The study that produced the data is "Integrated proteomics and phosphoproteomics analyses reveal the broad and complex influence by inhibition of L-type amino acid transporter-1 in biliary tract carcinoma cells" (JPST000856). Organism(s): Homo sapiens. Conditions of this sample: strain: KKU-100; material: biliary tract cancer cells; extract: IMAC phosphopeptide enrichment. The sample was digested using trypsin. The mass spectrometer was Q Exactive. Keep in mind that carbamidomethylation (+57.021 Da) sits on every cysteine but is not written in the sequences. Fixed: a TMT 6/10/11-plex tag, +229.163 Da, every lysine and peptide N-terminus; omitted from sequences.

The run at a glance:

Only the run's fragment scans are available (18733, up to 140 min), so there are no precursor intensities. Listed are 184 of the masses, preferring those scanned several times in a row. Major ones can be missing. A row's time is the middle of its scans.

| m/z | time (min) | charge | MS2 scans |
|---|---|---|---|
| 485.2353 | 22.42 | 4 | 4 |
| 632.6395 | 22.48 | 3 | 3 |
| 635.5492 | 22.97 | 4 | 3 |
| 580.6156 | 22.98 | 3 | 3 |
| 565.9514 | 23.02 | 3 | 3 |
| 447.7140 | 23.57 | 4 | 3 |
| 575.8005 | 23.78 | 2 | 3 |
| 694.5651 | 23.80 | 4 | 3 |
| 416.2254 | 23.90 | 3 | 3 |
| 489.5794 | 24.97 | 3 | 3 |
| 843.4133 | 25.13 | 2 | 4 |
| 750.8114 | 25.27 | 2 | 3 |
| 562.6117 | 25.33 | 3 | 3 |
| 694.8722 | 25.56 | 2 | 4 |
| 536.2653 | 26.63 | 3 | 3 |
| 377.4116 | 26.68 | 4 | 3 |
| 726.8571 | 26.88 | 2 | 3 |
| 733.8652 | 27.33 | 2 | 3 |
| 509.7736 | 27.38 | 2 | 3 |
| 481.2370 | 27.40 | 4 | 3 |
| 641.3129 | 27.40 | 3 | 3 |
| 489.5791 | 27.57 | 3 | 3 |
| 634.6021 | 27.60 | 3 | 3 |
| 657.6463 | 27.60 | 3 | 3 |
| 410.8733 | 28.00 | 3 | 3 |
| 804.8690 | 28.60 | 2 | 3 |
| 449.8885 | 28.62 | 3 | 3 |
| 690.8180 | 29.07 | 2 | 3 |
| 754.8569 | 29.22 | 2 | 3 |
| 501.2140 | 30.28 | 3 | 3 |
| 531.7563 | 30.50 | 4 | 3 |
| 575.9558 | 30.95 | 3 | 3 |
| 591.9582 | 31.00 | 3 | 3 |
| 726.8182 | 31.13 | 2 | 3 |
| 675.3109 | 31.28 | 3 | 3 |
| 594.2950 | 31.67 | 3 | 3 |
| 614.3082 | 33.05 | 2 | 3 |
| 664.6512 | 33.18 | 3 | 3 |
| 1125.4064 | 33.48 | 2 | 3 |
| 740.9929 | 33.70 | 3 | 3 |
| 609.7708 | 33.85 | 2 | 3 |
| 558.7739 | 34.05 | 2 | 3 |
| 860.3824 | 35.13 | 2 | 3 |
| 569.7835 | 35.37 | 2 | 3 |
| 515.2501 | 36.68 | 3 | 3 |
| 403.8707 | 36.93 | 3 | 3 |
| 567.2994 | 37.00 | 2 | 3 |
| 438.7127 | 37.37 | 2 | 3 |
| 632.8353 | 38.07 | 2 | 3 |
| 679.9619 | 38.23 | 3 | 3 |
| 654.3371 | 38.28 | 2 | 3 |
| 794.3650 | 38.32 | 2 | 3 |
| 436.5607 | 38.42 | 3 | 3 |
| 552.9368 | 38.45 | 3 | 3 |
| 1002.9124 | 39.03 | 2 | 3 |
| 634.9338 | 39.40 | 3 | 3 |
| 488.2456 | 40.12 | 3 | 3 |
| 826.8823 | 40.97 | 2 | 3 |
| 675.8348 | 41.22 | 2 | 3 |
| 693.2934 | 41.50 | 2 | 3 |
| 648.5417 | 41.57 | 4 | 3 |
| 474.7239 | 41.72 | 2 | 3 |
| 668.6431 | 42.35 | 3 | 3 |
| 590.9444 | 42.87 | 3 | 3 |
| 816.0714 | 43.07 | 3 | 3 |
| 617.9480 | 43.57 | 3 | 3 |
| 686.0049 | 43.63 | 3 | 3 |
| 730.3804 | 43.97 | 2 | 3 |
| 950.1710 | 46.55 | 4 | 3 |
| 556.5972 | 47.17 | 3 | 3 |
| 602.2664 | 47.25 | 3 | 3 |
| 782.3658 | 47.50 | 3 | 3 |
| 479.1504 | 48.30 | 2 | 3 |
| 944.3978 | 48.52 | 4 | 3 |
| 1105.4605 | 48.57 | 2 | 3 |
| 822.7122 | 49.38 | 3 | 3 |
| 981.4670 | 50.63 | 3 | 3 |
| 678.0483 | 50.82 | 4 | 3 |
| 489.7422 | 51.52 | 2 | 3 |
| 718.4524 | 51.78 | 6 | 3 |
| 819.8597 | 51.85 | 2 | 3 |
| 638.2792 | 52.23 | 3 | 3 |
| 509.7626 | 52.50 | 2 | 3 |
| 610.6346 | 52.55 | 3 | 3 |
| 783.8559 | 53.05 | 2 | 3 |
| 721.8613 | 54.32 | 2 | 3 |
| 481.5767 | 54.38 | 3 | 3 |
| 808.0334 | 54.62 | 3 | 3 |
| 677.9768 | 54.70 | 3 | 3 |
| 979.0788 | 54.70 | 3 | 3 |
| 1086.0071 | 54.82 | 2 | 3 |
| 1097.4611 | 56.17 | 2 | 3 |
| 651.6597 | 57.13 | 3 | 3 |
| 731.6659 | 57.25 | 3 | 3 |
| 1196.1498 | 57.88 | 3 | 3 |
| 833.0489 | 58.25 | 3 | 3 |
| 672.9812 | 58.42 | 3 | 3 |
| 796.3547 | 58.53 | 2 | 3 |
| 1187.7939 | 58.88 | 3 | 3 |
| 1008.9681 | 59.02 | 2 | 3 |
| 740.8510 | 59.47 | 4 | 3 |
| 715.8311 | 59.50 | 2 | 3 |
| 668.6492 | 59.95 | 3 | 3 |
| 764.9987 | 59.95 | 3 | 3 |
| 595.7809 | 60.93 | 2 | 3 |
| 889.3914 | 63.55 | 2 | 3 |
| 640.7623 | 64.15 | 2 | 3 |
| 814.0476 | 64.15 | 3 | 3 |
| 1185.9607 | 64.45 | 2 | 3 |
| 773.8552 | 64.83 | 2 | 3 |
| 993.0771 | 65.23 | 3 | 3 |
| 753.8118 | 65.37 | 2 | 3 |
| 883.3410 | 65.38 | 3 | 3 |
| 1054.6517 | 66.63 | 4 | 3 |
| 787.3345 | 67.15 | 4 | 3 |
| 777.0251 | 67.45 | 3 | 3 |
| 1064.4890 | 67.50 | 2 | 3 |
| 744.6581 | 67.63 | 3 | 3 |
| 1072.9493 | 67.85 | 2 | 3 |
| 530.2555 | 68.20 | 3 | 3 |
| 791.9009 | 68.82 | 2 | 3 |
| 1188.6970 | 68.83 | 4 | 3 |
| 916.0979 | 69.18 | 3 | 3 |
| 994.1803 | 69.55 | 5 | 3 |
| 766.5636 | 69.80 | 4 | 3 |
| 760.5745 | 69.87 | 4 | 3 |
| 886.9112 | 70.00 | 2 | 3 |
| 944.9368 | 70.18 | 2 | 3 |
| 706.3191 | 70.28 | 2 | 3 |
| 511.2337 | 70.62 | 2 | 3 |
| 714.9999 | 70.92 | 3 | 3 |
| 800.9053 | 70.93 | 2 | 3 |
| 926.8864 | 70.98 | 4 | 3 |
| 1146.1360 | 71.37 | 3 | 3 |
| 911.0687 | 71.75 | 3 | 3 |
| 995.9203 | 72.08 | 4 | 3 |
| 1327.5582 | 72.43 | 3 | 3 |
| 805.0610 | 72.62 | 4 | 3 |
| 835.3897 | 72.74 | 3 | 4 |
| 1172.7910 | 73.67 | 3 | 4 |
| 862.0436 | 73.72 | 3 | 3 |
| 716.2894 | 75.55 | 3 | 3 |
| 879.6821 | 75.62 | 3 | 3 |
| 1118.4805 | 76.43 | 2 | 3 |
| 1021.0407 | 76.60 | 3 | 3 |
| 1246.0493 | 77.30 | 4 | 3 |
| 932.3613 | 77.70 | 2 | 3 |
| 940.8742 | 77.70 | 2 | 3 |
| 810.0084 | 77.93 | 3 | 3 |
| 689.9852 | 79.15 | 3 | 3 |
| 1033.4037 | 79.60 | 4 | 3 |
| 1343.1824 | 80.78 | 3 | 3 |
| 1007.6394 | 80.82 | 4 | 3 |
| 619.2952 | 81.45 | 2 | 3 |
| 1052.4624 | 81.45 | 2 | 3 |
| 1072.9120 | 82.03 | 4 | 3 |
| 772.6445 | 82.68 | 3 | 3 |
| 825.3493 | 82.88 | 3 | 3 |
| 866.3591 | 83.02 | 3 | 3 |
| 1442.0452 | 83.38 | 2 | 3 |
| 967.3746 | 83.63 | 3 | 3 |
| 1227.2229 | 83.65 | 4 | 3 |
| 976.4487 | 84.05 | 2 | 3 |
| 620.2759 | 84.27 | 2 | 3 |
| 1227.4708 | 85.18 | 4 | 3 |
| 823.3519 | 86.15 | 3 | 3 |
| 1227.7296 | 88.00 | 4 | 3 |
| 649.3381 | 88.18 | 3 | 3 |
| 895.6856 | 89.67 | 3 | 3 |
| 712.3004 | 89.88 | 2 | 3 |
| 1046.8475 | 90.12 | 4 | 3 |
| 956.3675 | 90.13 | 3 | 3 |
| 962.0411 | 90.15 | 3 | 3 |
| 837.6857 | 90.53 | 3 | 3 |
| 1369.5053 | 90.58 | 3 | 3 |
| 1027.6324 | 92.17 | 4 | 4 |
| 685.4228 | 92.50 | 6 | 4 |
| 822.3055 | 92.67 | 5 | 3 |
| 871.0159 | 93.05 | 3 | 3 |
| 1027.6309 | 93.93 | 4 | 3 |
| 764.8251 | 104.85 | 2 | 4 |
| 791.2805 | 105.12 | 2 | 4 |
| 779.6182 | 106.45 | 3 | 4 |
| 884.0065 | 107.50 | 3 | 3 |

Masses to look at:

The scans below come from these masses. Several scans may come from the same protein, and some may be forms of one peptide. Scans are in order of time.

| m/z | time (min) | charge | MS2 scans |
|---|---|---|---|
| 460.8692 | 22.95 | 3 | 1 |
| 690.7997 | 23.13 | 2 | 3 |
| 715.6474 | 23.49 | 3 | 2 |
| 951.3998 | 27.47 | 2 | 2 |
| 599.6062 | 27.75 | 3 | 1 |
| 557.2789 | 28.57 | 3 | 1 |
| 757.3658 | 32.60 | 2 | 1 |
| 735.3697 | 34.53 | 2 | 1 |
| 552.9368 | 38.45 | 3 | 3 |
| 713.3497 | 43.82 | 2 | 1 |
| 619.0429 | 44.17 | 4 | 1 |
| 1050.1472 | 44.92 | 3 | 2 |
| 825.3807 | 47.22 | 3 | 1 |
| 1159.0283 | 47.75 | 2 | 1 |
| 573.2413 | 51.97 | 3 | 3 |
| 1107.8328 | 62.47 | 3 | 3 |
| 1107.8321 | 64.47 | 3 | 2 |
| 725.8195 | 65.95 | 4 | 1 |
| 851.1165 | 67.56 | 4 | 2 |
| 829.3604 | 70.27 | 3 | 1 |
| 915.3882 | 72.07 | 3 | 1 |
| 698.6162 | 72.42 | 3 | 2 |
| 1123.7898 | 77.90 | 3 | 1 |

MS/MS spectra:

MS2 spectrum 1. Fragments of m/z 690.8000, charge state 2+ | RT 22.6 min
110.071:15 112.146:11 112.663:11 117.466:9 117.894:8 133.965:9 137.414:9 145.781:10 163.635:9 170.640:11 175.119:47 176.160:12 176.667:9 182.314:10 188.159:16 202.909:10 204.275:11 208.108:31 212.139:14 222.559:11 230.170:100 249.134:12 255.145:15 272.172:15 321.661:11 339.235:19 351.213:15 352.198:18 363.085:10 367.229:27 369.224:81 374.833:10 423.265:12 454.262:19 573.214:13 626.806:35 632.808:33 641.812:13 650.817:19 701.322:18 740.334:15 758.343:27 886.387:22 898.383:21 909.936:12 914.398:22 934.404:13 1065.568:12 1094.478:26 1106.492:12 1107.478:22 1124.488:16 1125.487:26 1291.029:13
Interpreted peaks: 175.119 -> y1 +R, 272.172 -> y2 +P, 369.224 -> y3 +P, 367.229 -> b1 +H, 454.262 -> b2 +S, 701.322 -> b4 +CS, 758.343 -> b5 +G, 255.145 -> y2-NH3, 351.213 -> y3-H2O, 352.198 -> y3-NH3, 740.334 -> b5-H2O, 914.398 -> b7-H3PO4, 339.235 -> a1, 641.812 -> precursor-H3PO4(2+), 110.071 -> Imm-H, 230.170 -> whole tag
Proposed peptides:
1. HSCSGSS(+79.97)PPR	highly likely, 95%

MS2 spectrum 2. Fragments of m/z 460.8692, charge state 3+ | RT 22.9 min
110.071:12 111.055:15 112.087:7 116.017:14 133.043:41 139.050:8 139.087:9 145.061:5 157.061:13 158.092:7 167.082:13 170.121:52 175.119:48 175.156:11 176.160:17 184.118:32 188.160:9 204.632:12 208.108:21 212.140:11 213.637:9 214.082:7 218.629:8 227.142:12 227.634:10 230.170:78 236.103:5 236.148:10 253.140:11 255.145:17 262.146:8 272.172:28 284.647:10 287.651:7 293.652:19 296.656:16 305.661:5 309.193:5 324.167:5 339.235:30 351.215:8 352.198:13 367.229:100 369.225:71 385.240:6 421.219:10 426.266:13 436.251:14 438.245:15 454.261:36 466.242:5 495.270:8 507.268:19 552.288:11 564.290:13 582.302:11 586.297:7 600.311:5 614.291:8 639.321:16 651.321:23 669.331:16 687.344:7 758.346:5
Same neutral mass as scan 1, at another charge and at about the same time. The peaks in common include that scan's b1, b2, b5, y1, y2 and y3.
Interpreted peaks: 175.119 -> y1 +R, 272.172 -> y2 +P, 369.225 -> y3 +P, 367.229 -> b1 +H, 184.118 -> b1(2+), 454.261 -> b2 +S, 227.634 -> b2(2+), 614.291 -> b3 +C, 758.346 -> b5 +SG, 158.092 -> y1-NH3, 255.145 -> y2-NH3, 351.215 -> y3-H2O, 352.198 -> y3-NH3, 438.245 -> y4-H3PO4, 582.302 -> y6-H3PO4, 669.331 -> y7-H3PO4, 436.251 -> b2-H2O, 218.629 -> b2-H2O(2+), 339.235 -> a1, 426.266 -> a2, 586.297 -> a3, 145.061 -> SG internal, 110.071 -> Imm-H, 112.087 -> Imm-R-NH3, 133.043 -> Imm-C(cam), 230.170 -> whole tag
Proposed peptides:
1. HSCSGSS(+79.97)PPR	highly likely, 95%

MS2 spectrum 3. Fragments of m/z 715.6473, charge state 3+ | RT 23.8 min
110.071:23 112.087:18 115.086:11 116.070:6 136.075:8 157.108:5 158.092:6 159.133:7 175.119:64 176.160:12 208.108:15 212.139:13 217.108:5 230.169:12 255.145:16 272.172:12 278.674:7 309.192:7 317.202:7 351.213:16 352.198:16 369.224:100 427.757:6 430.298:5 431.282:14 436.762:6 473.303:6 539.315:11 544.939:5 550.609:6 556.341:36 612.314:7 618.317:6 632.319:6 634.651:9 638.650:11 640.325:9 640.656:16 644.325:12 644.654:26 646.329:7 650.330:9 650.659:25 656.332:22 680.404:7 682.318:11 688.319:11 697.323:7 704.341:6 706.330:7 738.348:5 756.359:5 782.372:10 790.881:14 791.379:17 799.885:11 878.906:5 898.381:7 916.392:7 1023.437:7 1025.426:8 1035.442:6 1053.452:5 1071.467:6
Against scan 2, this peptide measures about 764.33 Da heavier. The peaks in common include that scan's y1, y2 and y3.
Interpreted peaks: 175.119 -> y1 +R, 272.172 -> y2 +P, 369.224 -> y3 +P, 317.202 -> b1 +S, 473.303 -> b2 +R, 157.108 -> y1-H2O, 158.092 -> y1-NH3, 255.145 -> y2-NH3, 351.213 -> y3-H2O, 352.198 -> y3-NH3, 916.392 -> y9-H3PO4, 1053.452 -> y10-H3PO4, 697.323 -> y13-H3PO4(2+), 556.341 -> b3-H3PO4, 278.674 -> b3-H3PO4(2+), 110.071 -> Imm-H, 112.087 -> Imm-R-NH3, 230.169 -> whole tag
Proposed peptides:
1. SRT(+79.97)PSRHSCSGSS(+79.97)PPR	more likely than not, 80%

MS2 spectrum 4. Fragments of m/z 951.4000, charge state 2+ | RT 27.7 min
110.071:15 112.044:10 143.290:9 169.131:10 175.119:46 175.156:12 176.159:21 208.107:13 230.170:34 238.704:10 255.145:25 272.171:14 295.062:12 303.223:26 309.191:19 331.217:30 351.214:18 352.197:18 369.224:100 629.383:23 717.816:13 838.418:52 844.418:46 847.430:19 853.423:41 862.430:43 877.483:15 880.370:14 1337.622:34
Interpreted peaks: 175.119 -> y1 +R, 272.171 -> y2 +P, 369.224 -> y3 +P, 331.217 -> b1 +T, 255.145 -> y2-NH3, 351.214 -> y3-H2O, 352.197 -> y3-NH3, 877.483 -> b6-H3PO4, 303.223 -> a1, 110.071 -> Imm-H, 230.170 -> whole tag
Proposed peptides:
1. TPSRHS(+79.97)CSGSS(+79.97)PPR	less likely, 35%
2. TPS(+79.97)RHSCSGSS(+79.97)PPR	less likely, 25%
3. TPSRHSCS(+79.97)GSS(+79.97)PPR	less likely, 10%
4. TPSRHSCSGS(+79.97)S(+79.97)PPR	less likely, 10%

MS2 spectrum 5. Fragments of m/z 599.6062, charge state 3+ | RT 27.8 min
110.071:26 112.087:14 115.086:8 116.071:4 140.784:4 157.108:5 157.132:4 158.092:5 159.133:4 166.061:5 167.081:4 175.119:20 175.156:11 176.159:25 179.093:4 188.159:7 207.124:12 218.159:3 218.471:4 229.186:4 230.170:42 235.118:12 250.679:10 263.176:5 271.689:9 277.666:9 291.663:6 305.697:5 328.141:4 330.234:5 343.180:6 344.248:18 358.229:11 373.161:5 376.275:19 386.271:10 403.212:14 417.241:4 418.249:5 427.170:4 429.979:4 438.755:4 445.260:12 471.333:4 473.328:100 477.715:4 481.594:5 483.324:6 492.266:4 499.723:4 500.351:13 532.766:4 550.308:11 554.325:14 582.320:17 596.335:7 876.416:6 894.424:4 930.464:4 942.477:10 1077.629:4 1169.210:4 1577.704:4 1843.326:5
Interpreted peaks: 376.275 -> y1 +K, 473.328 -> y2 +P, 305.697 -> y3(2+) +H, 358.229 -> b1 +Q, 445.260 -> b2 +S, 582.320 -> b3 +H, 291.663 -> b3(2+), 330.234 -> a1, 554.325 -> a3, 110.071 -> Imm-H, 230.170 -> whole tag
Proposed peptides:
1. QSHSSS(+79.97)S(+79.97)PHPK	less likely, 25%
2. QSHS(+79.97)SSS(+79.97)PHPK	less likely, 20%
3. QSHSS(+79.97)SS(+79.97)PHPK	less likely, 20%
4. QSHSS(+79.97)S(+79.97)SPHPK	less likely, 5%

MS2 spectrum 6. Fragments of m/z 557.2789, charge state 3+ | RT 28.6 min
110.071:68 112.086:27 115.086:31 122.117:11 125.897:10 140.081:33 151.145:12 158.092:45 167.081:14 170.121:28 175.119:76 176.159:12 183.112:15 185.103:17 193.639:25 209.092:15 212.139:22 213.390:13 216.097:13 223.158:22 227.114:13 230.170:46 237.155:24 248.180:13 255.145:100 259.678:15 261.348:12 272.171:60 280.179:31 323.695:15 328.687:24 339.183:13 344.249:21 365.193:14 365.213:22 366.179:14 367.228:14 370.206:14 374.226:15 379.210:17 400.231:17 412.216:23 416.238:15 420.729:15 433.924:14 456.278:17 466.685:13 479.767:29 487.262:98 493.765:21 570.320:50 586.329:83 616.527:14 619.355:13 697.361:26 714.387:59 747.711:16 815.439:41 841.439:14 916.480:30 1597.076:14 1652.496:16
Interpreted peaks: 175.119 -> y1 +R, 272.171 -> y2 +P, 400.231 -> y3 +Q, 487.262 -> y4 +S, 586.329 -> y5 +V, 714.387 -> y6 +Q, 815.439 -> y7 +T, 916.480 -> y8 +T, 193.639 -> b1(2+) +R, 237.155 -> b2(2+) +S, 158.092 -> y1-NH3, 255.145 -> y2-NH3, 697.361 -> y6-NH3, 456.278 -> b2-NH3, 570.320 -> b3-NH3, 328.687 -> b4-H3PO4(2+), 379.210 -> b5-H3PO4(2+), 493.765 -> b7-H3PO4(2+), 216.097 -> SQ internal, 412.216 -> VSQP internal, 112.086 -> Imm-R-NH3, 230.170 -> whole tag
Proposed peptides:
1. RSNS(+79.97)TTQVSQPR	almost certain, 98%

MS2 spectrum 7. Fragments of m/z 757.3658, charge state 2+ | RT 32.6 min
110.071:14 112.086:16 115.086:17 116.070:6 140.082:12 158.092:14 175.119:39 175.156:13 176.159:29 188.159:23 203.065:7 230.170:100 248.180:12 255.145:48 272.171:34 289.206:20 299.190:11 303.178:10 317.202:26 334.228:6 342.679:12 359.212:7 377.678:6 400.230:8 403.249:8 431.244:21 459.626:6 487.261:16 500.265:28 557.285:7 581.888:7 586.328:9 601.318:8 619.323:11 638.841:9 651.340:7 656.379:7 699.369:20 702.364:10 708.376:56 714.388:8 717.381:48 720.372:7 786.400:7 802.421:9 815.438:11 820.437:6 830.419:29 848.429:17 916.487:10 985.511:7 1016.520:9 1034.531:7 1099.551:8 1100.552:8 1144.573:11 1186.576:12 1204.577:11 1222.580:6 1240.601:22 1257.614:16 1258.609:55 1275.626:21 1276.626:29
Against scan 6, the neutral mass is about 156.10 Da lighter. Shared peaks include that scan's y1, y2, y3, y4, y5, y6, y7 and y8.
Interpreted peaks: 175.119 -> y1 +R, 272.171 -> y2 +P, 400.230 -> y3 +Q, 487.261 -> y4 +S, 586.328 -> y5 +V, 714.388 -> y6 +Q, 815.438 -> y7 +T, 916.487 -> y8 +T, 317.202 -> b1 +S, 431.244 -> b2 +N, 158.092 -> y1-NH3, 255.145 -> y2-NH3, 985.511 -> y9-H3PO4, 1099.551 -> y10-H3PO4, 500.265 -> b3-H3PO4, 601.318 -> b4-H3PO4, 702.364 -> b5-H3PO4, 830.419 -> b6-H3PO4, 1016.520 -> b8-H3PO4, 1144.573 -> b9-H3PO4, 289.206 -> a1, 403.249 -> a2, 708.376 -> precursor-H3PO4(2+), 112.086 -> Imm-R-NH3, 230.170 -> whole tag, 1100.552 -> y10-H3PO4 M+1
Proposed peptides:
1. SNS(+79.97)TTQVSQPR	highly likely, 95%

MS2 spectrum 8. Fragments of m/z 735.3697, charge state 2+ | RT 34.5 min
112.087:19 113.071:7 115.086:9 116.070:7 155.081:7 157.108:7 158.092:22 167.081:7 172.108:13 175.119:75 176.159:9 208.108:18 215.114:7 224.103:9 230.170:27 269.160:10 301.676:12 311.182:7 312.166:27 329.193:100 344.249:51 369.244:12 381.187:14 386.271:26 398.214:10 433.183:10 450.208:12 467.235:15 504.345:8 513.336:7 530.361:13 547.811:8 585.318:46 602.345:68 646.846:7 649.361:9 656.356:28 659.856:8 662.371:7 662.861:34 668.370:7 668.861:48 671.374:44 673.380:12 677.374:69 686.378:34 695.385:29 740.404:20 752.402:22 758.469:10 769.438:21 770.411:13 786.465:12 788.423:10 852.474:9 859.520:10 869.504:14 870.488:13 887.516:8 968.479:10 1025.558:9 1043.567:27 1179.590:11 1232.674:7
Interpreted peaks: 175.119 -> y1 +R, 329.193 -> y3 +PG, 386.271 -> b1 +R, 602.345 -> b3 +TD, 673.380 -> b4 +A, 786.465 -> b5 +L, 887.516 -> b6 +T, 157.108 -> y1-H2O, 158.092 -> y1-NH3, 215.114 -> y2-NH3, 311.182 -> y3-H2O, 312.166 -> y3-NH3, 398.214 -> y4-H3PO4, 770.411 -> y8-H3PO4, 585.318 -> b3-NH3, 656.356 -> b4-NH3, 769.438 -> b5-NH3, 869.504 -> b6-H2O, 870.488 -> b6-NH3, 1043.567 -> b8-H3PO4, 758.469 -> a5, 859.520 -> a6, 686.378 -> precursor-H3PO4(2+), 155.081 -> PG internal, 112.087 -> Imm-R-NH3, 230.170 -> whole tag
Proposed peptides:
1. RTDALTSS(+79.97)PGR	almost certain, 98%

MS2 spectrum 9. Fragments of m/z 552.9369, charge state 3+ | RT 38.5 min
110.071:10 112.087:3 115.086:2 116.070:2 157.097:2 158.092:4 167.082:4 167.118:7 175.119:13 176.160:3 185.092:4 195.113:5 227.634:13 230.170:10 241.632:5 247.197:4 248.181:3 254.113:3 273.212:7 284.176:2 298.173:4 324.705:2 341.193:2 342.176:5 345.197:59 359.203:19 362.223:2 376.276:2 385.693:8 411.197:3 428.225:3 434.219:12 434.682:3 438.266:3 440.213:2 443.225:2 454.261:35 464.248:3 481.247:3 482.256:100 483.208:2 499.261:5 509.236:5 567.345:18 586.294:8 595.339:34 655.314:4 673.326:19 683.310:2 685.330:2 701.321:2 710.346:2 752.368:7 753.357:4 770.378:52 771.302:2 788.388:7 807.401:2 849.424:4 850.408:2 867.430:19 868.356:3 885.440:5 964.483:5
Interpreted peaks: 175.119 -> y1 +R, 359.203 -> y3 +PS, 771.302 -> y7, 868.356 -> y8 +P, 434.682 -> y8(2+), 483.208 -> y9(2+) +P, 345.197 -> b1 +D, 482.256 -> b2 +H, 241.632 -> b2(2+), 595.339 -> b3 +L, 298.173 -> b3(2+), 158.092 -> y1-NH3, 341.193 -> y3-H2O, 342.176 -> y3-NH3, 428.225 -> y4-H3PO4, 499.261 -> y5-H3PO4, 586.294 -> y6-H3PO4, 673.326 -> y7-H3PO4, 770.378 -> y8-H3PO4, 385.693 -> y8-H3PO4(2+), 867.430 -> y9-H3PO4, 434.219 -> y9-H3PO4(2+), 964.483 -> y10-H3PO4, 464.248 -> b2-H2O, 454.261 -> a2, 567.345 -> a3, 157.097 -> PS-CO internal, 167.082 -> PS-H2O internal, 167.118 -> PP-CO internal, 185.092 -> PS internal, 195.113 -> PP internal, 440.213 -> PPSSA internal, 110.071 -> Imm-H, 112.087 -> Imm-R-NH3, 230.170 -> whole tag
Proposed peptides:
1. DHLPPPSSAS(+79.97)PSR	almost certain, 98%

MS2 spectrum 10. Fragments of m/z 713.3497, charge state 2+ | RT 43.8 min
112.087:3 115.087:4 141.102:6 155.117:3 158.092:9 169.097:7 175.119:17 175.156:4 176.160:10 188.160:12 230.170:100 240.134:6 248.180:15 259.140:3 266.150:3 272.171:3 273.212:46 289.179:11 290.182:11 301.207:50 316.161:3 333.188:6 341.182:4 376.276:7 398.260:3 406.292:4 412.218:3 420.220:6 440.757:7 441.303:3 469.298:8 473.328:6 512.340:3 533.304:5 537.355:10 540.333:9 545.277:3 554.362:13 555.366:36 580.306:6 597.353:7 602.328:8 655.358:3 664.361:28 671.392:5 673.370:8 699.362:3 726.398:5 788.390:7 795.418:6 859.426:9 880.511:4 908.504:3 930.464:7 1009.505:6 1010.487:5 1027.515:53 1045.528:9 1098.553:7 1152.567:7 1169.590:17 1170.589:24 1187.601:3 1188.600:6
Interpreted peaks: 175.119 -> y1 +R, 333.188 -> y3 +GT, 420.220 -> y4 +S, 533.304 -> y5 +L, 301.207 -> b1 +A, 398.260 -> b2 +P, 469.298 -> b3 +A, 540.333 -> b4 +A, 597.353 -> b5 +G, 726.398 -> b6 +E, 158.092 -> y1-NH3, 259.140 -> y2-NH3, 316.161 -> y3-NH3, 602.328 -> y6-H3PO4, 788.390 -> y8-H3PO4, 859.426 -> y9-H3PO4, 930.464 -> y10-H3PO4, 1027.515 -> y11-H3PO4, 795.418 -> b7-H3PO4, 908.504 -> b8-H3PO4, 273.212 -> a1, 441.303 -> a3, 512.340 -> a4, 664.361 -> precursor-H3PO4(2+), 141.102 -> PA-CO internal, 169.097 -> PA internal, 240.134 -> PAA internal, 112.087 -> Imm-R-NH3, 230.170 -> whole tag
Proposed peptides:
1. APAAGES(+79.97)LSGTR	almost certain, 99%

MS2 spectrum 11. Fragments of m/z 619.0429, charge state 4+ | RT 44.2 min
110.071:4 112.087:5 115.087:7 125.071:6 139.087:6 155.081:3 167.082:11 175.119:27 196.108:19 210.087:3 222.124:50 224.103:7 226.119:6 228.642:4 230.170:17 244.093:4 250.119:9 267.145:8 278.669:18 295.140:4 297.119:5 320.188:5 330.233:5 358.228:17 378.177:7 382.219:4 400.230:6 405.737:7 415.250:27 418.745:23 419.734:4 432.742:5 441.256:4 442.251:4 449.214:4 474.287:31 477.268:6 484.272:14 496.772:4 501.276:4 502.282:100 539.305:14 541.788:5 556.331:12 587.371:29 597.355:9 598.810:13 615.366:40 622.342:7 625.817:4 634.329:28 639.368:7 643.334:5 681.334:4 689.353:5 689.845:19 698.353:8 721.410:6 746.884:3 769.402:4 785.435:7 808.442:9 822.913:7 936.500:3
Interpreted peaks: 175.119 -> y1 +R, 556.331 -> y4 +PQR, 278.669 -> y4(2+), 358.228 -> b1 +Q, 415.250 -> b2 +G, 502.282 -> b3 +S, 615.366 -> b4 +I, 442.251 -> y3-NH3, 539.305 -> y4-NH3, 639.368 -> y5-H3PO4, 320.188 -> y5-H3PO4(2+), 477.268 -> y8-H3PO4(2+), 541.788 -> y9-H3PO4(2+), 598.810 -> y10-H3PO4(2+), 634.329 -> y11-H3PO4(2+), 698.353 -> y12-H3PO4(2+), 746.884 -> y13-H3PO4(2+), 484.272 -> b3-H2O, 597.355 -> b4-H2O, 785.435 -> b6-H3PO4, 330.233 -> a1, 474.287 -> a3, 587.371 -> a4, 226.119 -> PQ internal, 244.093 -> NE internal, 382.219 -> PQR internal, 112.087 -> Imm-R-NH3, 230.170 -> whole tag
Proposed peptides:
1. QGSITS(+79.97)PQANEQSVT(+79.97)PQRR	highly likely, 85%
2. QGSIT(+79.97)SPQANEQSVT(+79.97)PQRR	less likely, 10%

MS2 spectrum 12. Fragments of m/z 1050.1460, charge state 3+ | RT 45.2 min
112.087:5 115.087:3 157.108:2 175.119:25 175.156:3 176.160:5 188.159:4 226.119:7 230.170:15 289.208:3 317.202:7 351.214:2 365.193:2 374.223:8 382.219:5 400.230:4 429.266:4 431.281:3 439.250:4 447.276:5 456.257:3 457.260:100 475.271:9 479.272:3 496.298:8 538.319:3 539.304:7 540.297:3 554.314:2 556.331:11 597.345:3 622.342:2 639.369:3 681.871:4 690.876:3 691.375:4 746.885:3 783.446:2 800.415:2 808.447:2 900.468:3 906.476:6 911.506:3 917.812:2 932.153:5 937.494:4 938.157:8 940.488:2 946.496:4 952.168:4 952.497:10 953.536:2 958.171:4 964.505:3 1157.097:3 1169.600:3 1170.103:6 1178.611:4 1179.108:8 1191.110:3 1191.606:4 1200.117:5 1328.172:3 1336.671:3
Interpreted peaks: 175.119 -> y1 +R, 556.331 -> y4 +PQR, 317.202 -> b1 +S, 374.223 -> b2 +G, 475.271 -> b3 +T, 953.536 -> b7, 157.108 -> y1-H2O, 538.319 -> y4-H2O, 539.304 -> y4-NH3, 639.369 -> y5-H3PO4, 746.885 -> y13-H3PO4(2+), 457.260 -> b3-H2O, 554.314 -> b4-H2O, 808.447 -> b6-NH3, 540.297 -> b9-H3PO4(2+), 289.208 -> a1, 447.276 -> a3, 226.119 -> PQ internal, 351.214 -> PPR internal, 382.219 -> PRQ internal, 479.272 -> PPRQ internal, 112.087 -> Imm-R-NH3, 230.170 -> whole tag
Proposed peptides:
1. SGTPPRQGS(+79.97)ITS(+79.97)PQANEQSVT(+79.97)PQRR	about even, 45%
2. SGTPPRQGS(+79.97)ITSPQANEQS(+79.97)VT(+79.97)PQRR	less likely, 10%
3. SGT(+79.97)PPRQGSITS(+79.97)PQANEQSVT(+79.97)PQRR	less likely, 10%
4. SGTPPRQGSITS(+79.97)PQANEQS(+79.97)VT(+79.97)PQRR	less likely, 5%

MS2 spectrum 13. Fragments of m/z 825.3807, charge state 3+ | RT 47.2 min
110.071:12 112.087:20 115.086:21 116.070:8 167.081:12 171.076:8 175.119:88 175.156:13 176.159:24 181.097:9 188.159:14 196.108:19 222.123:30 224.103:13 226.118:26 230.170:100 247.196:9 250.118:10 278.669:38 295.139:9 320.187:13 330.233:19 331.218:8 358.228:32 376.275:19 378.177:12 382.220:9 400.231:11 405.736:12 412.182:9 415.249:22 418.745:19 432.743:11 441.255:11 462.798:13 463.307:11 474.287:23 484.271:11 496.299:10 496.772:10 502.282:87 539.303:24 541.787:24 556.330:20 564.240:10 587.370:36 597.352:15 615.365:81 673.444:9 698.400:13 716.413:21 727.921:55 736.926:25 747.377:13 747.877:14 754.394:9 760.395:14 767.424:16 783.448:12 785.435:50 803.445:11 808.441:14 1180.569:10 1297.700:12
Interpreted peaks: 175.119 -> y1 +R, 331.218 -> y2 +R, 556.330 -> y4 +PQ, 278.669 -> y4(2+), 358.228 -> b1 +Q, 415.249 -> b2 +G, 502.282 -> b3 +S, 615.365 -> b4 +I, 716.413 -> b5 +T, 539.303 -> y4-NH3, 320.187 -> y5-H2O(2+), 541.787 -> y9-H3PO4(2+), 747.377 -> y13-H3PO4(2+), 484.271 -> b3-H2O, 597.352 -> b4-H2O, 698.400 -> b5-H2O, 785.435 -> b6-H3PO4, 330.233 -> a1, 474.287 -> a3, 587.370 -> a4, 226.118 -> PQ internal, 382.220 -> PQR internal, 412.182 -> PQAN(+0.98) internal, 112.087 -> Imm-R-NH3, 230.170 -> whole tag, 747.877 -> y13-H3PO4(2+) M+1
Proposed peptides:
1. QGSITS(+79.97)PQAN(+0.98)EQS(+79.97)VTPQRR	about even, 40%
2. QGSITSPQANEQS(+79.97)VT(+79.97)PQRR picked at isotope +1	less likely, 25%
3. QGSITS(+79.97)PQANEQSVT(+79.97)PQRR picked at isotope +1	less likely, 15%

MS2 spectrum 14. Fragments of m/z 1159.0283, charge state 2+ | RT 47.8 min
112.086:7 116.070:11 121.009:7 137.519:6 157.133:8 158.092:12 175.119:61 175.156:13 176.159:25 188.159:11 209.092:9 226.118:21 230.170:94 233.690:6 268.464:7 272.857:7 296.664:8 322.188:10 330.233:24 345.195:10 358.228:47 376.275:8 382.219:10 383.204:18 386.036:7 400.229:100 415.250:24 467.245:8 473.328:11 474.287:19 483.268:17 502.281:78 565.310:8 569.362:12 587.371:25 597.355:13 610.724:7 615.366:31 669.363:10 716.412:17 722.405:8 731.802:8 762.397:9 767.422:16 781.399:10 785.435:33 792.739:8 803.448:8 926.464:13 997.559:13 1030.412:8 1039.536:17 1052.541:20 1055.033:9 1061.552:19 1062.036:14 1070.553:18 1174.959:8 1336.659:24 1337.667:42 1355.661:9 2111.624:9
Against scan 11, the neutral mass is about 156.10 Da lighter. The peaks in common include that scan's b1, b2, b3, b4 and y1. Moved by the same mass: scan 11's y4 to 400.229 (y3 here).
Interpreted peaks: 175.119 -> y1 +R, 400.229 -> y3 +PQ, 358.228 -> b1 +Q, 415.250 -> b2 +G, 502.281 -> b3 +S, 615.366 -> b4 +I, 716.412 -> b5 +T, 158.092 -> y1-NH3, 382.219 -> y3-H2O, 383.204 -> y3-NH3, 483.268 -> y4-H3PO4, 669.363 -> y6-H3PO4, 926.464 -> y8-H3PO4, 1336.659 -> y12-H3PO4, 597.355 -> b4-H2O, 785.435 -> b6-H3PO4, 330.233 -> a1, 474.287 -> a3, 587.371 -> a4, 226.118 -> PQ internal, 112.086 -> Imm-R-NH3, 230.170 -> whole tag
Proposed peptides:
1. QGSITS(+79.97)PQANEQSVT(+79.97)PQR	almost certain, 98%

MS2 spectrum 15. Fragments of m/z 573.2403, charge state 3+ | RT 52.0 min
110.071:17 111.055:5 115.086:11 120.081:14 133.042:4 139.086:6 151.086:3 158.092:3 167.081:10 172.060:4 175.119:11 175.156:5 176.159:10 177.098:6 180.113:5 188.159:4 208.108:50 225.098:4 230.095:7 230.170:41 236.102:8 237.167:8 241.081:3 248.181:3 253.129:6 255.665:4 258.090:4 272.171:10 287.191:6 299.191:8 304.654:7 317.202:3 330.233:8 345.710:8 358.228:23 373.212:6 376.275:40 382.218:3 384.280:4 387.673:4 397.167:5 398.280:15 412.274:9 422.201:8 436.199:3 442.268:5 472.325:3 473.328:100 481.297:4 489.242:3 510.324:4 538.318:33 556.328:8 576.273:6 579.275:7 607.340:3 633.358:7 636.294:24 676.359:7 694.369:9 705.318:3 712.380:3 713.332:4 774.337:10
Interpreted peaks: 376.275 -> y1 +K, 473.328 -> y2 +P, 237.167 -> y2(2+), 633.358 -> y3 +C, 397.167 -> b1 +S(+79.97), 412.274 -> b2-H3PO4, 579.275 -> b3-H3PO4, 636.294 -> b4-H3PO4, 133.042 -> Imm-C(cam), 230.170 -> whole tag
Proposed peptides:
1. S(+79.97)LS(+79.97)GSS(+79.97)PCPK	about even, 45%
2. S(+79.97)LSGS(+79.97)S(+79.97)PCPK	about even, 40%
3. S(+79.97)LS(+79.97)GS(+79.97)SPCPK	less likely, 5%

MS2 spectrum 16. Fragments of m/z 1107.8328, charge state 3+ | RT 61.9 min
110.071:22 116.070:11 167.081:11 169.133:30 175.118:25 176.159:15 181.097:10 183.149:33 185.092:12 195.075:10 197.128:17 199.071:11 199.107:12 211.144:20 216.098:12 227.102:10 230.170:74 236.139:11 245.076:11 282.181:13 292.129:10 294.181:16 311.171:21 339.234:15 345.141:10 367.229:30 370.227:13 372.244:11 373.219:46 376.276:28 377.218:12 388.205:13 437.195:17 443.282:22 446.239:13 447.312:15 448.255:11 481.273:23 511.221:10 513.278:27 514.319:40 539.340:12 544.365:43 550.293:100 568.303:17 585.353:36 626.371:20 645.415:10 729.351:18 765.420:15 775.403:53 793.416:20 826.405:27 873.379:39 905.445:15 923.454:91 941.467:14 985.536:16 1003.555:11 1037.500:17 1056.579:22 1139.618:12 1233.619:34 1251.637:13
Interpreted peaks: 175.118 -> y1 +R, 373.219 -> y3 +PT, 511.221 -> y9(2+), 367.229 -> b1 +H, 481.273 -> b3 +GG, 873.379 -> b6 +S(+79.97)PQ, 437.195 -> b6(2+), 513.278 -> y5-H3PO4, 729.351 -> y7-H3PO4, 826.405 -> y8-H3PO4, 923.454 -> y9-H3PO4, 1037.500 -> y10-H3PO4, 1233.619 -> y12-H3PO4, 550.293 -> b4-H3PO4, 775.403 -> b6-H3PO4, 388.205 -> b6-H3PO4(2+), 985.536 -> b8-H3PO4, 1056.579 -> b9-H3PO4, 339.234 -> a1, 167.081 -> PS-H2O internal, 169.133 -> PV-CO internal, 181.097 -> PT-H2O internal, 183.149 -> PL-CO internal, 185.092 -> PS internal, 197.128 -> PV internal, 199.107 -> PT internal, 211.144 -> PL internal, 216.098 -> SQ internal, 227.102 -> EP internal, 282.181 -> PLA internal, 311.171 -> PVN internal, 345.141 -> SQE internal, 110.071 -> Imm-H, 230.170 -> whole tag
Proposed peptides:
1. HGGS(+79.97)PQPLATT(+79.97)PLSQEPVNPPSEAS(+79.97)PTR	about even, 60%
2. HGGS(+79.97)PQPLATTPLS(+79.97)QEPVNPPSEAS(+79.97)PTR	less likely, 20%
3. HGGS(+79.97)PQPLAT(+79.97)TPLSQEPVNPPSEAS(+79.97)PTR	less likely, 10%

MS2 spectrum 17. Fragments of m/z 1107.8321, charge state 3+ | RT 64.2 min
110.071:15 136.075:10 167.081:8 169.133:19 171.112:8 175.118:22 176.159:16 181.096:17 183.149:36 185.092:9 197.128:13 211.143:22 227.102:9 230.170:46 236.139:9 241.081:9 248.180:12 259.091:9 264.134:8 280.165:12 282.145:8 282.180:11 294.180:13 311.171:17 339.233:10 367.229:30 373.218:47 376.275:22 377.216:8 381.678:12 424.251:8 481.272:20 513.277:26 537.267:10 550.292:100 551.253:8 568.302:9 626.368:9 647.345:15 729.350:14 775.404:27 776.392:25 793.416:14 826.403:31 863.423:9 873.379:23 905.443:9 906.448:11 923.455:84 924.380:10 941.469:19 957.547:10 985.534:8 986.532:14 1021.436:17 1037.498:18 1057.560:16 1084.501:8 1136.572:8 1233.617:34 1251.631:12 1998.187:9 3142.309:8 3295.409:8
Interpreted peaks: 175.118 -> y1 +R, 373.218 -> y3 +PT, 924.380 -> y8, 1021.436 -> y9 +P, 367.229 -> b1 +H, 424.251 -> b2 +G, 481.272 -> b3 +G, 568.302 -> b4 +S, 793.416 -> b6 +PQ, 513.277 -> y5-H3PO4, 729.350 -> y7-H3PO4, 826.403 -> y8-H3PO4, 923.455 -> y9-H3PO4, 1037.498 -> y10-H3PO4, 1136.572 -> y11-H3PO4, 1233.617 -> y12-H3PO4, 550.292 -> b4-H2O, 647.345 -> b5-H2O, 775.404 -> b6-H2O, 776.392 -> b6-NH3, 985.534 -> b8-H2O, 986.532 -> b8-NH3, 1057.560 -> b9-NH3, 339.233 -> a1, 167.081 -> SP-H2O internal, 169.133 -> PV-CO internal, 183.149 -> PL-CO internal, 185.092 -> SP internal, 197.128 -> PV internal, 211.143 -> PL internal, 227.102 -> EP internal, 264.134 -> PPS-H2O internal, 282.145 -> PPS internal, 282.180 -> PLA internal, 311.171 -> PVN internal, 110.071 -> Imm-H, 230.170 -> whole tag
Proposed peptides:
1. HGGSPQPLAT(+79.97)T(+79.97)PLSQEPVNPPSEAS(+79.97)PTR	about even, 40%
2. HGGSPQPLATT(+79.97)PLS(+79.97)QEPVNPPSEAS(+79.97)PTR	about even, 40%
3. HGGSPQPLAT(+79.97)TPLS(+79.97)QEPVNPPSEAS(+79.97)PTR	less likely, 20%

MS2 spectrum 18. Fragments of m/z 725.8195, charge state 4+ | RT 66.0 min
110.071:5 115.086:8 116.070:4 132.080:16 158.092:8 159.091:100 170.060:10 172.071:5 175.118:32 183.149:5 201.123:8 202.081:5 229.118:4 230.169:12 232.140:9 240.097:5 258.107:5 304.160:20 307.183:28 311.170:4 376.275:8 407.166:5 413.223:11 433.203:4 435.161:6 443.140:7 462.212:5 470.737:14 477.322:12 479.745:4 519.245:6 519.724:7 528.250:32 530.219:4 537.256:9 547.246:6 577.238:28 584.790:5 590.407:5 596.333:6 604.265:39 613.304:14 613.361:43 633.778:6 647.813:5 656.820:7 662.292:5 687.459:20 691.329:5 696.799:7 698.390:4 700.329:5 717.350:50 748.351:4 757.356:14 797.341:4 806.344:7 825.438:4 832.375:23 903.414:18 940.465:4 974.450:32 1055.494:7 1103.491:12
Interpreted peaks: 175.118 -> y1 +R, 304.160 -> y2 +E, 433.203 -> y3 +E, 547.246 -> y4 +N, 604.265 -> y5 +G, 717.350 -> y6 +L, 832.375 -> y7 +D, 903.414 -> y8 +A, 974.450 -> y9 +A, 1103.491 -> y10 +E, 462.212 -> b6(2+), 519.724 -> b7(2+) +D, 577.238 -> b8(2+) +D, 633.778 -> b9(2+) +L, 662.292 -> b10(2+) +G, 806.344 -> b13(2+) +SSN, 158.092 -> y1-NH3, 530.219 -> y4-NH3, 700.329 -> y6-NH3, 613.361 -> b4-H3PO4, 307.183 -> b4-H3PO4(2+), 825.438 -> b6-H3PO4, 413.223 -> b6-H3PO4(2+), 940.465 -> b7-H3PO4, 470.737 -> b7-H3PO4(2+), 1055.494 -> b8-H3PO4, 528.250 -> b8-H3PO4(2+), 584.790 -> b9-H3PO4(2+), 613.304 -> b10-H3PO4(2+), 656.820 -> b11-H3PO4(2+), 696.799 -> b11-H2O(2+), 757.356 -> b13-H3PO4(2+), 797.341 -> b13-H2O(2+), 172.071 -> GN internal, 201.123 -> DL-CO internal, 202.081 -> SN internal, 229.118 -> DL internal, 258.107 -> AAD internal, 443.140 -> PDDD internal, 159.091 -> Imm-W, 230.169 -> whole tag
Proposed peptides:
1. RSAS(+79.97)PDDDLGSSNWEAADLGNEER	highly likely, 90%
2. RS(+79.97)ASPDDDLGSSNWEAADLGNEER	less likely, 10%

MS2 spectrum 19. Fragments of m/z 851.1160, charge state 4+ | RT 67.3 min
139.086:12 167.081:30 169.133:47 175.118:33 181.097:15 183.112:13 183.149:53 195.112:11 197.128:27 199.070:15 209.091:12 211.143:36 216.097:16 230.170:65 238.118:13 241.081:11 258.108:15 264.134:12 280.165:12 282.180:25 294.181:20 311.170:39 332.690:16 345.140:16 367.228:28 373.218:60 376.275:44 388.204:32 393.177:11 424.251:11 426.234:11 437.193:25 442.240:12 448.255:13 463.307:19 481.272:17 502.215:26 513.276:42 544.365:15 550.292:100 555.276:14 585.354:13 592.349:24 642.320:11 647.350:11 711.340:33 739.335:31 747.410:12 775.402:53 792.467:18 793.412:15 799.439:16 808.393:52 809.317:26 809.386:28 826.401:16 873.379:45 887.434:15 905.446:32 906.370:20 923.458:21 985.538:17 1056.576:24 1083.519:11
Interpreted peaks: 175.118 -> y1 +R, 373.218 -> y3 +PT, 367.228 -> b1 +H, 424.251 -> b2 +G, 481.272 -> b3 +G, 873.379 -> b6 +S(+79.97)PQ, 437.193 -> b6(2+), 1083.519 -> b8 +PL, 442.240 -> y4-H3PO4, 513.276 -> y5-H3PO4, 642.320 -> y6-H3PO4, 809.317 -> y7-H3PO4, 906.370 -> y8-H3PO4, 502.215 -> y9-H3PO4(2+), 550.292 -> b4-H3PO4, 647.350 -> b5-H3PO4, 775.402 -> b6-H3PO4, 388.204 -> b6-H3PO4(2+), 985.538 -> b8-H3PO4, 1056.576 -> b9-H3PO4, 282.180 -> PLA internal, 311.170 -> PVN internal, 345.140 -> SQE internal, 426.234 -> PLSQ internal, 555.276 -> PLSQE internal, 230.170 -> whole tag
Proposed peptides:
1. HGGS(+79.97)PQPLATT(+79.97)PLSQEPVNPPS(+79.97)EAS(+79.97)PTR	less likely, 35%
2. HGGS(+79.97)PQPLATT(+79.97)PLS(+79.97)QEPVNPPSEAS(+79.97)PTR	less likely, 20%
3. HGGS(+79.97)PQPLAT(+79.97)T(+79.97)PLSQEPVNPPSEAS(+79.97)PTR	less likely, 15%
4. HGGS(+79.97)PQPLATTPLS(+79.97)QEPVNPPS(+79.97)EAS(+79.97)PTR	less likely, 10%

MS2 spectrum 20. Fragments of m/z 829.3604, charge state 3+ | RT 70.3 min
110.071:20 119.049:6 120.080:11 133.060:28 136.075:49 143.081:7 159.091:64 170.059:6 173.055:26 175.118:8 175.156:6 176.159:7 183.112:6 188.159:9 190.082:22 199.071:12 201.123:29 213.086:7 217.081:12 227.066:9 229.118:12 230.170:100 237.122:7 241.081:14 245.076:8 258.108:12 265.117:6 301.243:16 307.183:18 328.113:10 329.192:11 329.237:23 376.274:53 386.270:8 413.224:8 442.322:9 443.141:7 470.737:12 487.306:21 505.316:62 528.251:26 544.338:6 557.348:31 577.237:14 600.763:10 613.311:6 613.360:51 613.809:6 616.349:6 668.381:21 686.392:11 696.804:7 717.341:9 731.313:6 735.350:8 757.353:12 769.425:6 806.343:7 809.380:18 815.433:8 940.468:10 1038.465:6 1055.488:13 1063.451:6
Relative to scan 18, the neutral mass is about 414.19 Da lighter. The peaks in common include scan 18's b8(2+) and b13(2+). Moved by the same mass: scan 18's y4 to 133.060 (y1 here), y5 to 190.082 (y2 here).
Interpreted peaks: 133.060 -> y1 +N, 190.082 -> y2 +G, 386.270 -> b1 +R, 544.338 -> b3 +SA, 577.237 -> b8(2+), 806.343 -> b13(2+), 173.055 -> y2-NH3, 613.360 -> b4-H3PO4, 307.183 -> b4-H3PO4(2+), 413.224 -> b6-H3PO4(2+), 940.468 -> b7-H3PO4, 470.737 -> b7-H3PO4(2+), 1055.488 -> b8-H3PO4, 528.251 -> b8-H3PO4(2+), 696.804 -> b11-H2O(2+), 757.353 -> b13-H3PO4(2+), 258.108 -> AAD internal, 328.113 -> PDD internal, 443.141 -> PDDD internal, 159.091 -> Imm-W, 230.170 -> whole tag
Proposed peptides:
1. RSAS(+79.97)PDDDLGSSNWEAADLGN	almost certain, 98%

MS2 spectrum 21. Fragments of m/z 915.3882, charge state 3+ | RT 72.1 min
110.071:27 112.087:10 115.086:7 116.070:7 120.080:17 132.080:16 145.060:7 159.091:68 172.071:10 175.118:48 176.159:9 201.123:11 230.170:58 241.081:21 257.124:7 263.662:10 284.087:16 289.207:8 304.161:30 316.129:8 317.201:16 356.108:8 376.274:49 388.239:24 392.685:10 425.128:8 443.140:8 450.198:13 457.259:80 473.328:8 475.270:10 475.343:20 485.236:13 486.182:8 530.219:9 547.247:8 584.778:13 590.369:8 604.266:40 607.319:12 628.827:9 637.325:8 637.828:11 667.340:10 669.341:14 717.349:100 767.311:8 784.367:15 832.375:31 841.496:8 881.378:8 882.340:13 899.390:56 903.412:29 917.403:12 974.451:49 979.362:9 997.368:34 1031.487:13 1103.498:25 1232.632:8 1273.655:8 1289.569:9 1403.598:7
Against scan 18, this peptide measures about 156.11 Da lighter. Recurring here: scan 18's y2, y4, y5, y6, y7, y8, y9 and y10.
Interpreted peaks: 175.118 -> y1 +R, 304.161 -> y2 +E, 547.247 -> y4 +NE, 604.266 -> y5 +G, 717.349 -> y6 +L, 832.375 -> y7 +D, 903.412 -> y8 +A, 974.451 -> y9 +A, 1103.498 -> y10 +E, 1289.569 -> y11 +W, 317.201 -> b1 +S, 388.239 -> b2 +A, 767.311 -> b5 +S(+79.97)PD, 882.340 -> b6 +D, 997.368 -> b7 +D, 530.219 -> y4-NH3, 457.259 -> b3-H3PO4, 669.341 -> b5-H3PO4, 784.367 -> b6-H3PO4, 899.390 -> b7-H3PO4, 979.362 -> b7-H2O, 289.207 -> a1, 145.060 -> GS internal, 172.071 -> GN internal, 316.129 -> WE internal, 443.140 -> PDDD internal, 112.087 -> Imm-R-NH3, 159.091 -> Imm-W, 230.170 -> whole tag
Proposed peptides:
1. SAS(+79.97)PDDDLGSSNWEAADLGNEER	almost certain, 99%

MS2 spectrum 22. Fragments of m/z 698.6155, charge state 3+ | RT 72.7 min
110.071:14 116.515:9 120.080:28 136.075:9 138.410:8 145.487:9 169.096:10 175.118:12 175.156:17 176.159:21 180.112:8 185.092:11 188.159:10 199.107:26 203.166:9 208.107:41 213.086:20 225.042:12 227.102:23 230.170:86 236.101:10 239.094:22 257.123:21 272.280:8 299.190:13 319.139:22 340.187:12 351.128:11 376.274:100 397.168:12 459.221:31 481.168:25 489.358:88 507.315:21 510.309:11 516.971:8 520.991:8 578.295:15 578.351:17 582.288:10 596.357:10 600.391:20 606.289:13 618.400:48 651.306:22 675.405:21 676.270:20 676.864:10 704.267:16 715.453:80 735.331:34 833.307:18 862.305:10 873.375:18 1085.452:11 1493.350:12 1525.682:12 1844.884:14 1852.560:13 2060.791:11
Interpreted peaks: 376.274 -> y1 +K, 489.358 -> y2 +L, 618.400 -> y3 +E, 715.453 -> y4 +P, 397.168 -> b1 +S(+79.97), 704.267 -> b3 +CF, 833.307 -> b4 +E, 600.391 -> y3-H2O, 459.221 -> b2-H3PO4, 606.289 -> b3-H3PO4, 735.331 -> b4-H3PO4, 676.270 -> a3, 185.092 -> PD-CO internal, 199.107 -> PE-CO internal, 213.086 -> PD internal, 227.102 -> PE internal, 340.187 -> PEL internal, 120.080 -> Imm-F, 230.170 -> whole tag
Proposed peptides:
1. S(+79.97)CFES(+79.97)S(+79.97)PDPELK	almost certain, 99%

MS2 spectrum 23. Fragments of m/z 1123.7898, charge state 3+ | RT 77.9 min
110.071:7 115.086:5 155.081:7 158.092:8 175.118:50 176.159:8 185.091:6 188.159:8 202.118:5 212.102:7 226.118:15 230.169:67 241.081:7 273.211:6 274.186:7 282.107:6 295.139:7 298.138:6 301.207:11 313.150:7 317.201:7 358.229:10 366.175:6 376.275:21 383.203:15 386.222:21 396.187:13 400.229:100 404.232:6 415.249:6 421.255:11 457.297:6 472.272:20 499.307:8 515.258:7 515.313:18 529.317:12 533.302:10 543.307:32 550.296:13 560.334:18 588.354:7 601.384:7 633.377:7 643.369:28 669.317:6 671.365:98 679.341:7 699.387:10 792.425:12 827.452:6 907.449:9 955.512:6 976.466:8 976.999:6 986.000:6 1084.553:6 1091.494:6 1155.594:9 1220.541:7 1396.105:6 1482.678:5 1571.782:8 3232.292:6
Interpreted peaks: 175.118 -> y1 +R, 274.186 -> y2 +V, 421.255 -> y3 +F, 550.296 -> y4 +E, 679.341 -> y5 +E, 792.425 -> y6 +L, 907.449 -> y7 +D, 301.207 -> b1 +A, 358.229 -> b2 +G, 415.249 -> b3 +G, 472.272 -> b4 +G, 543.307 -> b5 +A, 671.365 -> b6 +Q, 1084.553 -> b10, 1155.594 -> b11 +A, 158.092 -> y1-NH3, 404.232 -> y3-NH3, 976.466 -> y8-H3PO4, 1091.494 -> y9-H3PO4, 1220.541 -> y10-H3PO4, 273.211 -> a1, 515.313 -> a5, 643.369 -> a6, 295.139 -> QPS-H2O internal, 313.150 -> QPS internal, 230.169 -> whole tag
Proposed peptides:
1. AGGGAQPSQTATGDPS(+79.97)DEDEDS(+79.97)DLEEFVR	about even, 60%
2. AGGGAQPSQTAT(+79.97)GDPSDEDEDS(+79.97)DLEEFVR	less likely, 35%

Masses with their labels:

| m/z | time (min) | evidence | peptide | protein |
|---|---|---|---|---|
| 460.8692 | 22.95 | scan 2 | HSCSGSS(+79.97)PPR | SRRM2 |
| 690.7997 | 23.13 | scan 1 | HSCSGSS(+79.97)PPR | SRRM2 |
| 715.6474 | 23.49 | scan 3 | SRT(+79.97)PSRHSCSGSS(+79.97)PPR (uncertain) | SRRM2, if the peptide is right |
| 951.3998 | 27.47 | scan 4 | TPSRHS(+79.97)CSGSS(+79.97)PPR (only a guess) | SRRM2, if the peptide is right |
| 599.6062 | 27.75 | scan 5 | QSHSSS(+79.97)S(+79.97)PHPK (only a guess) | SRRM2, if the peptide is right |
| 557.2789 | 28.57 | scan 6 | RSNS(+79.97)TTQVSQPR | CEP131 |
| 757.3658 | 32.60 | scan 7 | SNS(+79.97)TTQVSQPR | CEP131 |
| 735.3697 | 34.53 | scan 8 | RTDALTSS(+79.97)PGR | MCM2 |
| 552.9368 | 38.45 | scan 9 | DHLPPPSSAS(+79.97)PSR | UVSSA |
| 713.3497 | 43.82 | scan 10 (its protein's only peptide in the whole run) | APAAGES(+79.97)LSGTR | TBC1D10A (rests on one peptide) |
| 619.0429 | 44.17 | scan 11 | QGSITS(+79.97)PQANEQSVT(+79.97)PQRR (site uncertain) | SRRM2 |
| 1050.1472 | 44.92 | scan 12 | SGTPPRQGS(+79.97)ITS(+79.97)PQANEQSVT(+79.97)PQRR (only a guess) | SRRM2, if the peptide is right |
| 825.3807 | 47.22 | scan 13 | QGSITS(+79.97)PQAN(+0.98)EQS(+79.97)VTPQRR (only a guess) | SRRM2, if the peptide is right |
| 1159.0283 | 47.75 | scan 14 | QGSITS(+79.97)PQANEQSVT(+79.97)PQR | SRRM2 |
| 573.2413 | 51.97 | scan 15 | S(+79.97)LS(+79.97)GSS(+79.97)PCPK (site uncertain) | SRRM2 |
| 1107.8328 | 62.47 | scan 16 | HGGS(+79.97)PQPLATT(+79.97)PLSQEPVNPPSEAS(+79.97)PTR (site uncertain) | SRRM2 |
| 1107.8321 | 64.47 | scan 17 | HGGSPQPLAT(+79.97)T(+79.97)PLSQEPVNPPSEAS(+79.97)PTR (site uncertain) | SRRM2 |
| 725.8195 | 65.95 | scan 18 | RSAS(+79.97)PDDDLGSSNWEAADLGNEER (site uncertain) | SMAP |
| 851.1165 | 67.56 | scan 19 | HGGS(+79.97)PQPLATT(+79.97)PLSQEPVNPPS(+79.97)EAS(+79.97)PTR (site uncertain) | SRRM2 |
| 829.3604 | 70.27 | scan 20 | RSAS(+79.97)PDDDLGSSNWEAADLGN | SMAP |
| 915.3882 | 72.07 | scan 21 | SAS(+79.97)PDDDLGSSNWEAADLGNEER | SMAP |
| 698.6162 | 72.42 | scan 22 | S(+79.97)CFES(+79.97)S(+79.97)PDPELK | SRRM2 |
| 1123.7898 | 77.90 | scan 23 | AGGGAQPSQTATGDPS(+79.97)DEDEDS(+79.97)DLEEFVR (site uncertain) | UVSSA |

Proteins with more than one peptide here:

- Scans 1, 2, 11, 14, 15, 16, 17, 19 and 22: 6 peptides of Serine/arginine repetitive matrix protein 2 (SRRM2, Q9UQ35). These scans cover residues 374-401, 778-787, 852-882 and 889-898 of its 2752 residues. Scans 3, 4, 5, 12 and 13 may belong here too.
- Scans 6 and 7: 2 peptides of Centrosomal protein of 131 kDa (CEP131, Q9UPN4). These scans cover residues 75-86 of its 1083 residues.
- Scans 9 and 23: 2 peptides of UV-stimulated scaffold protein A (UVSSA, Q2YD98). These scans cover residues 266-294 and 469-481 of its 709 residues.
- Scans 18, 20 and 21: 3 peptides of Small acidic protein (SMAP, O00193). These scans cover residues 14-37 of its 183 residues.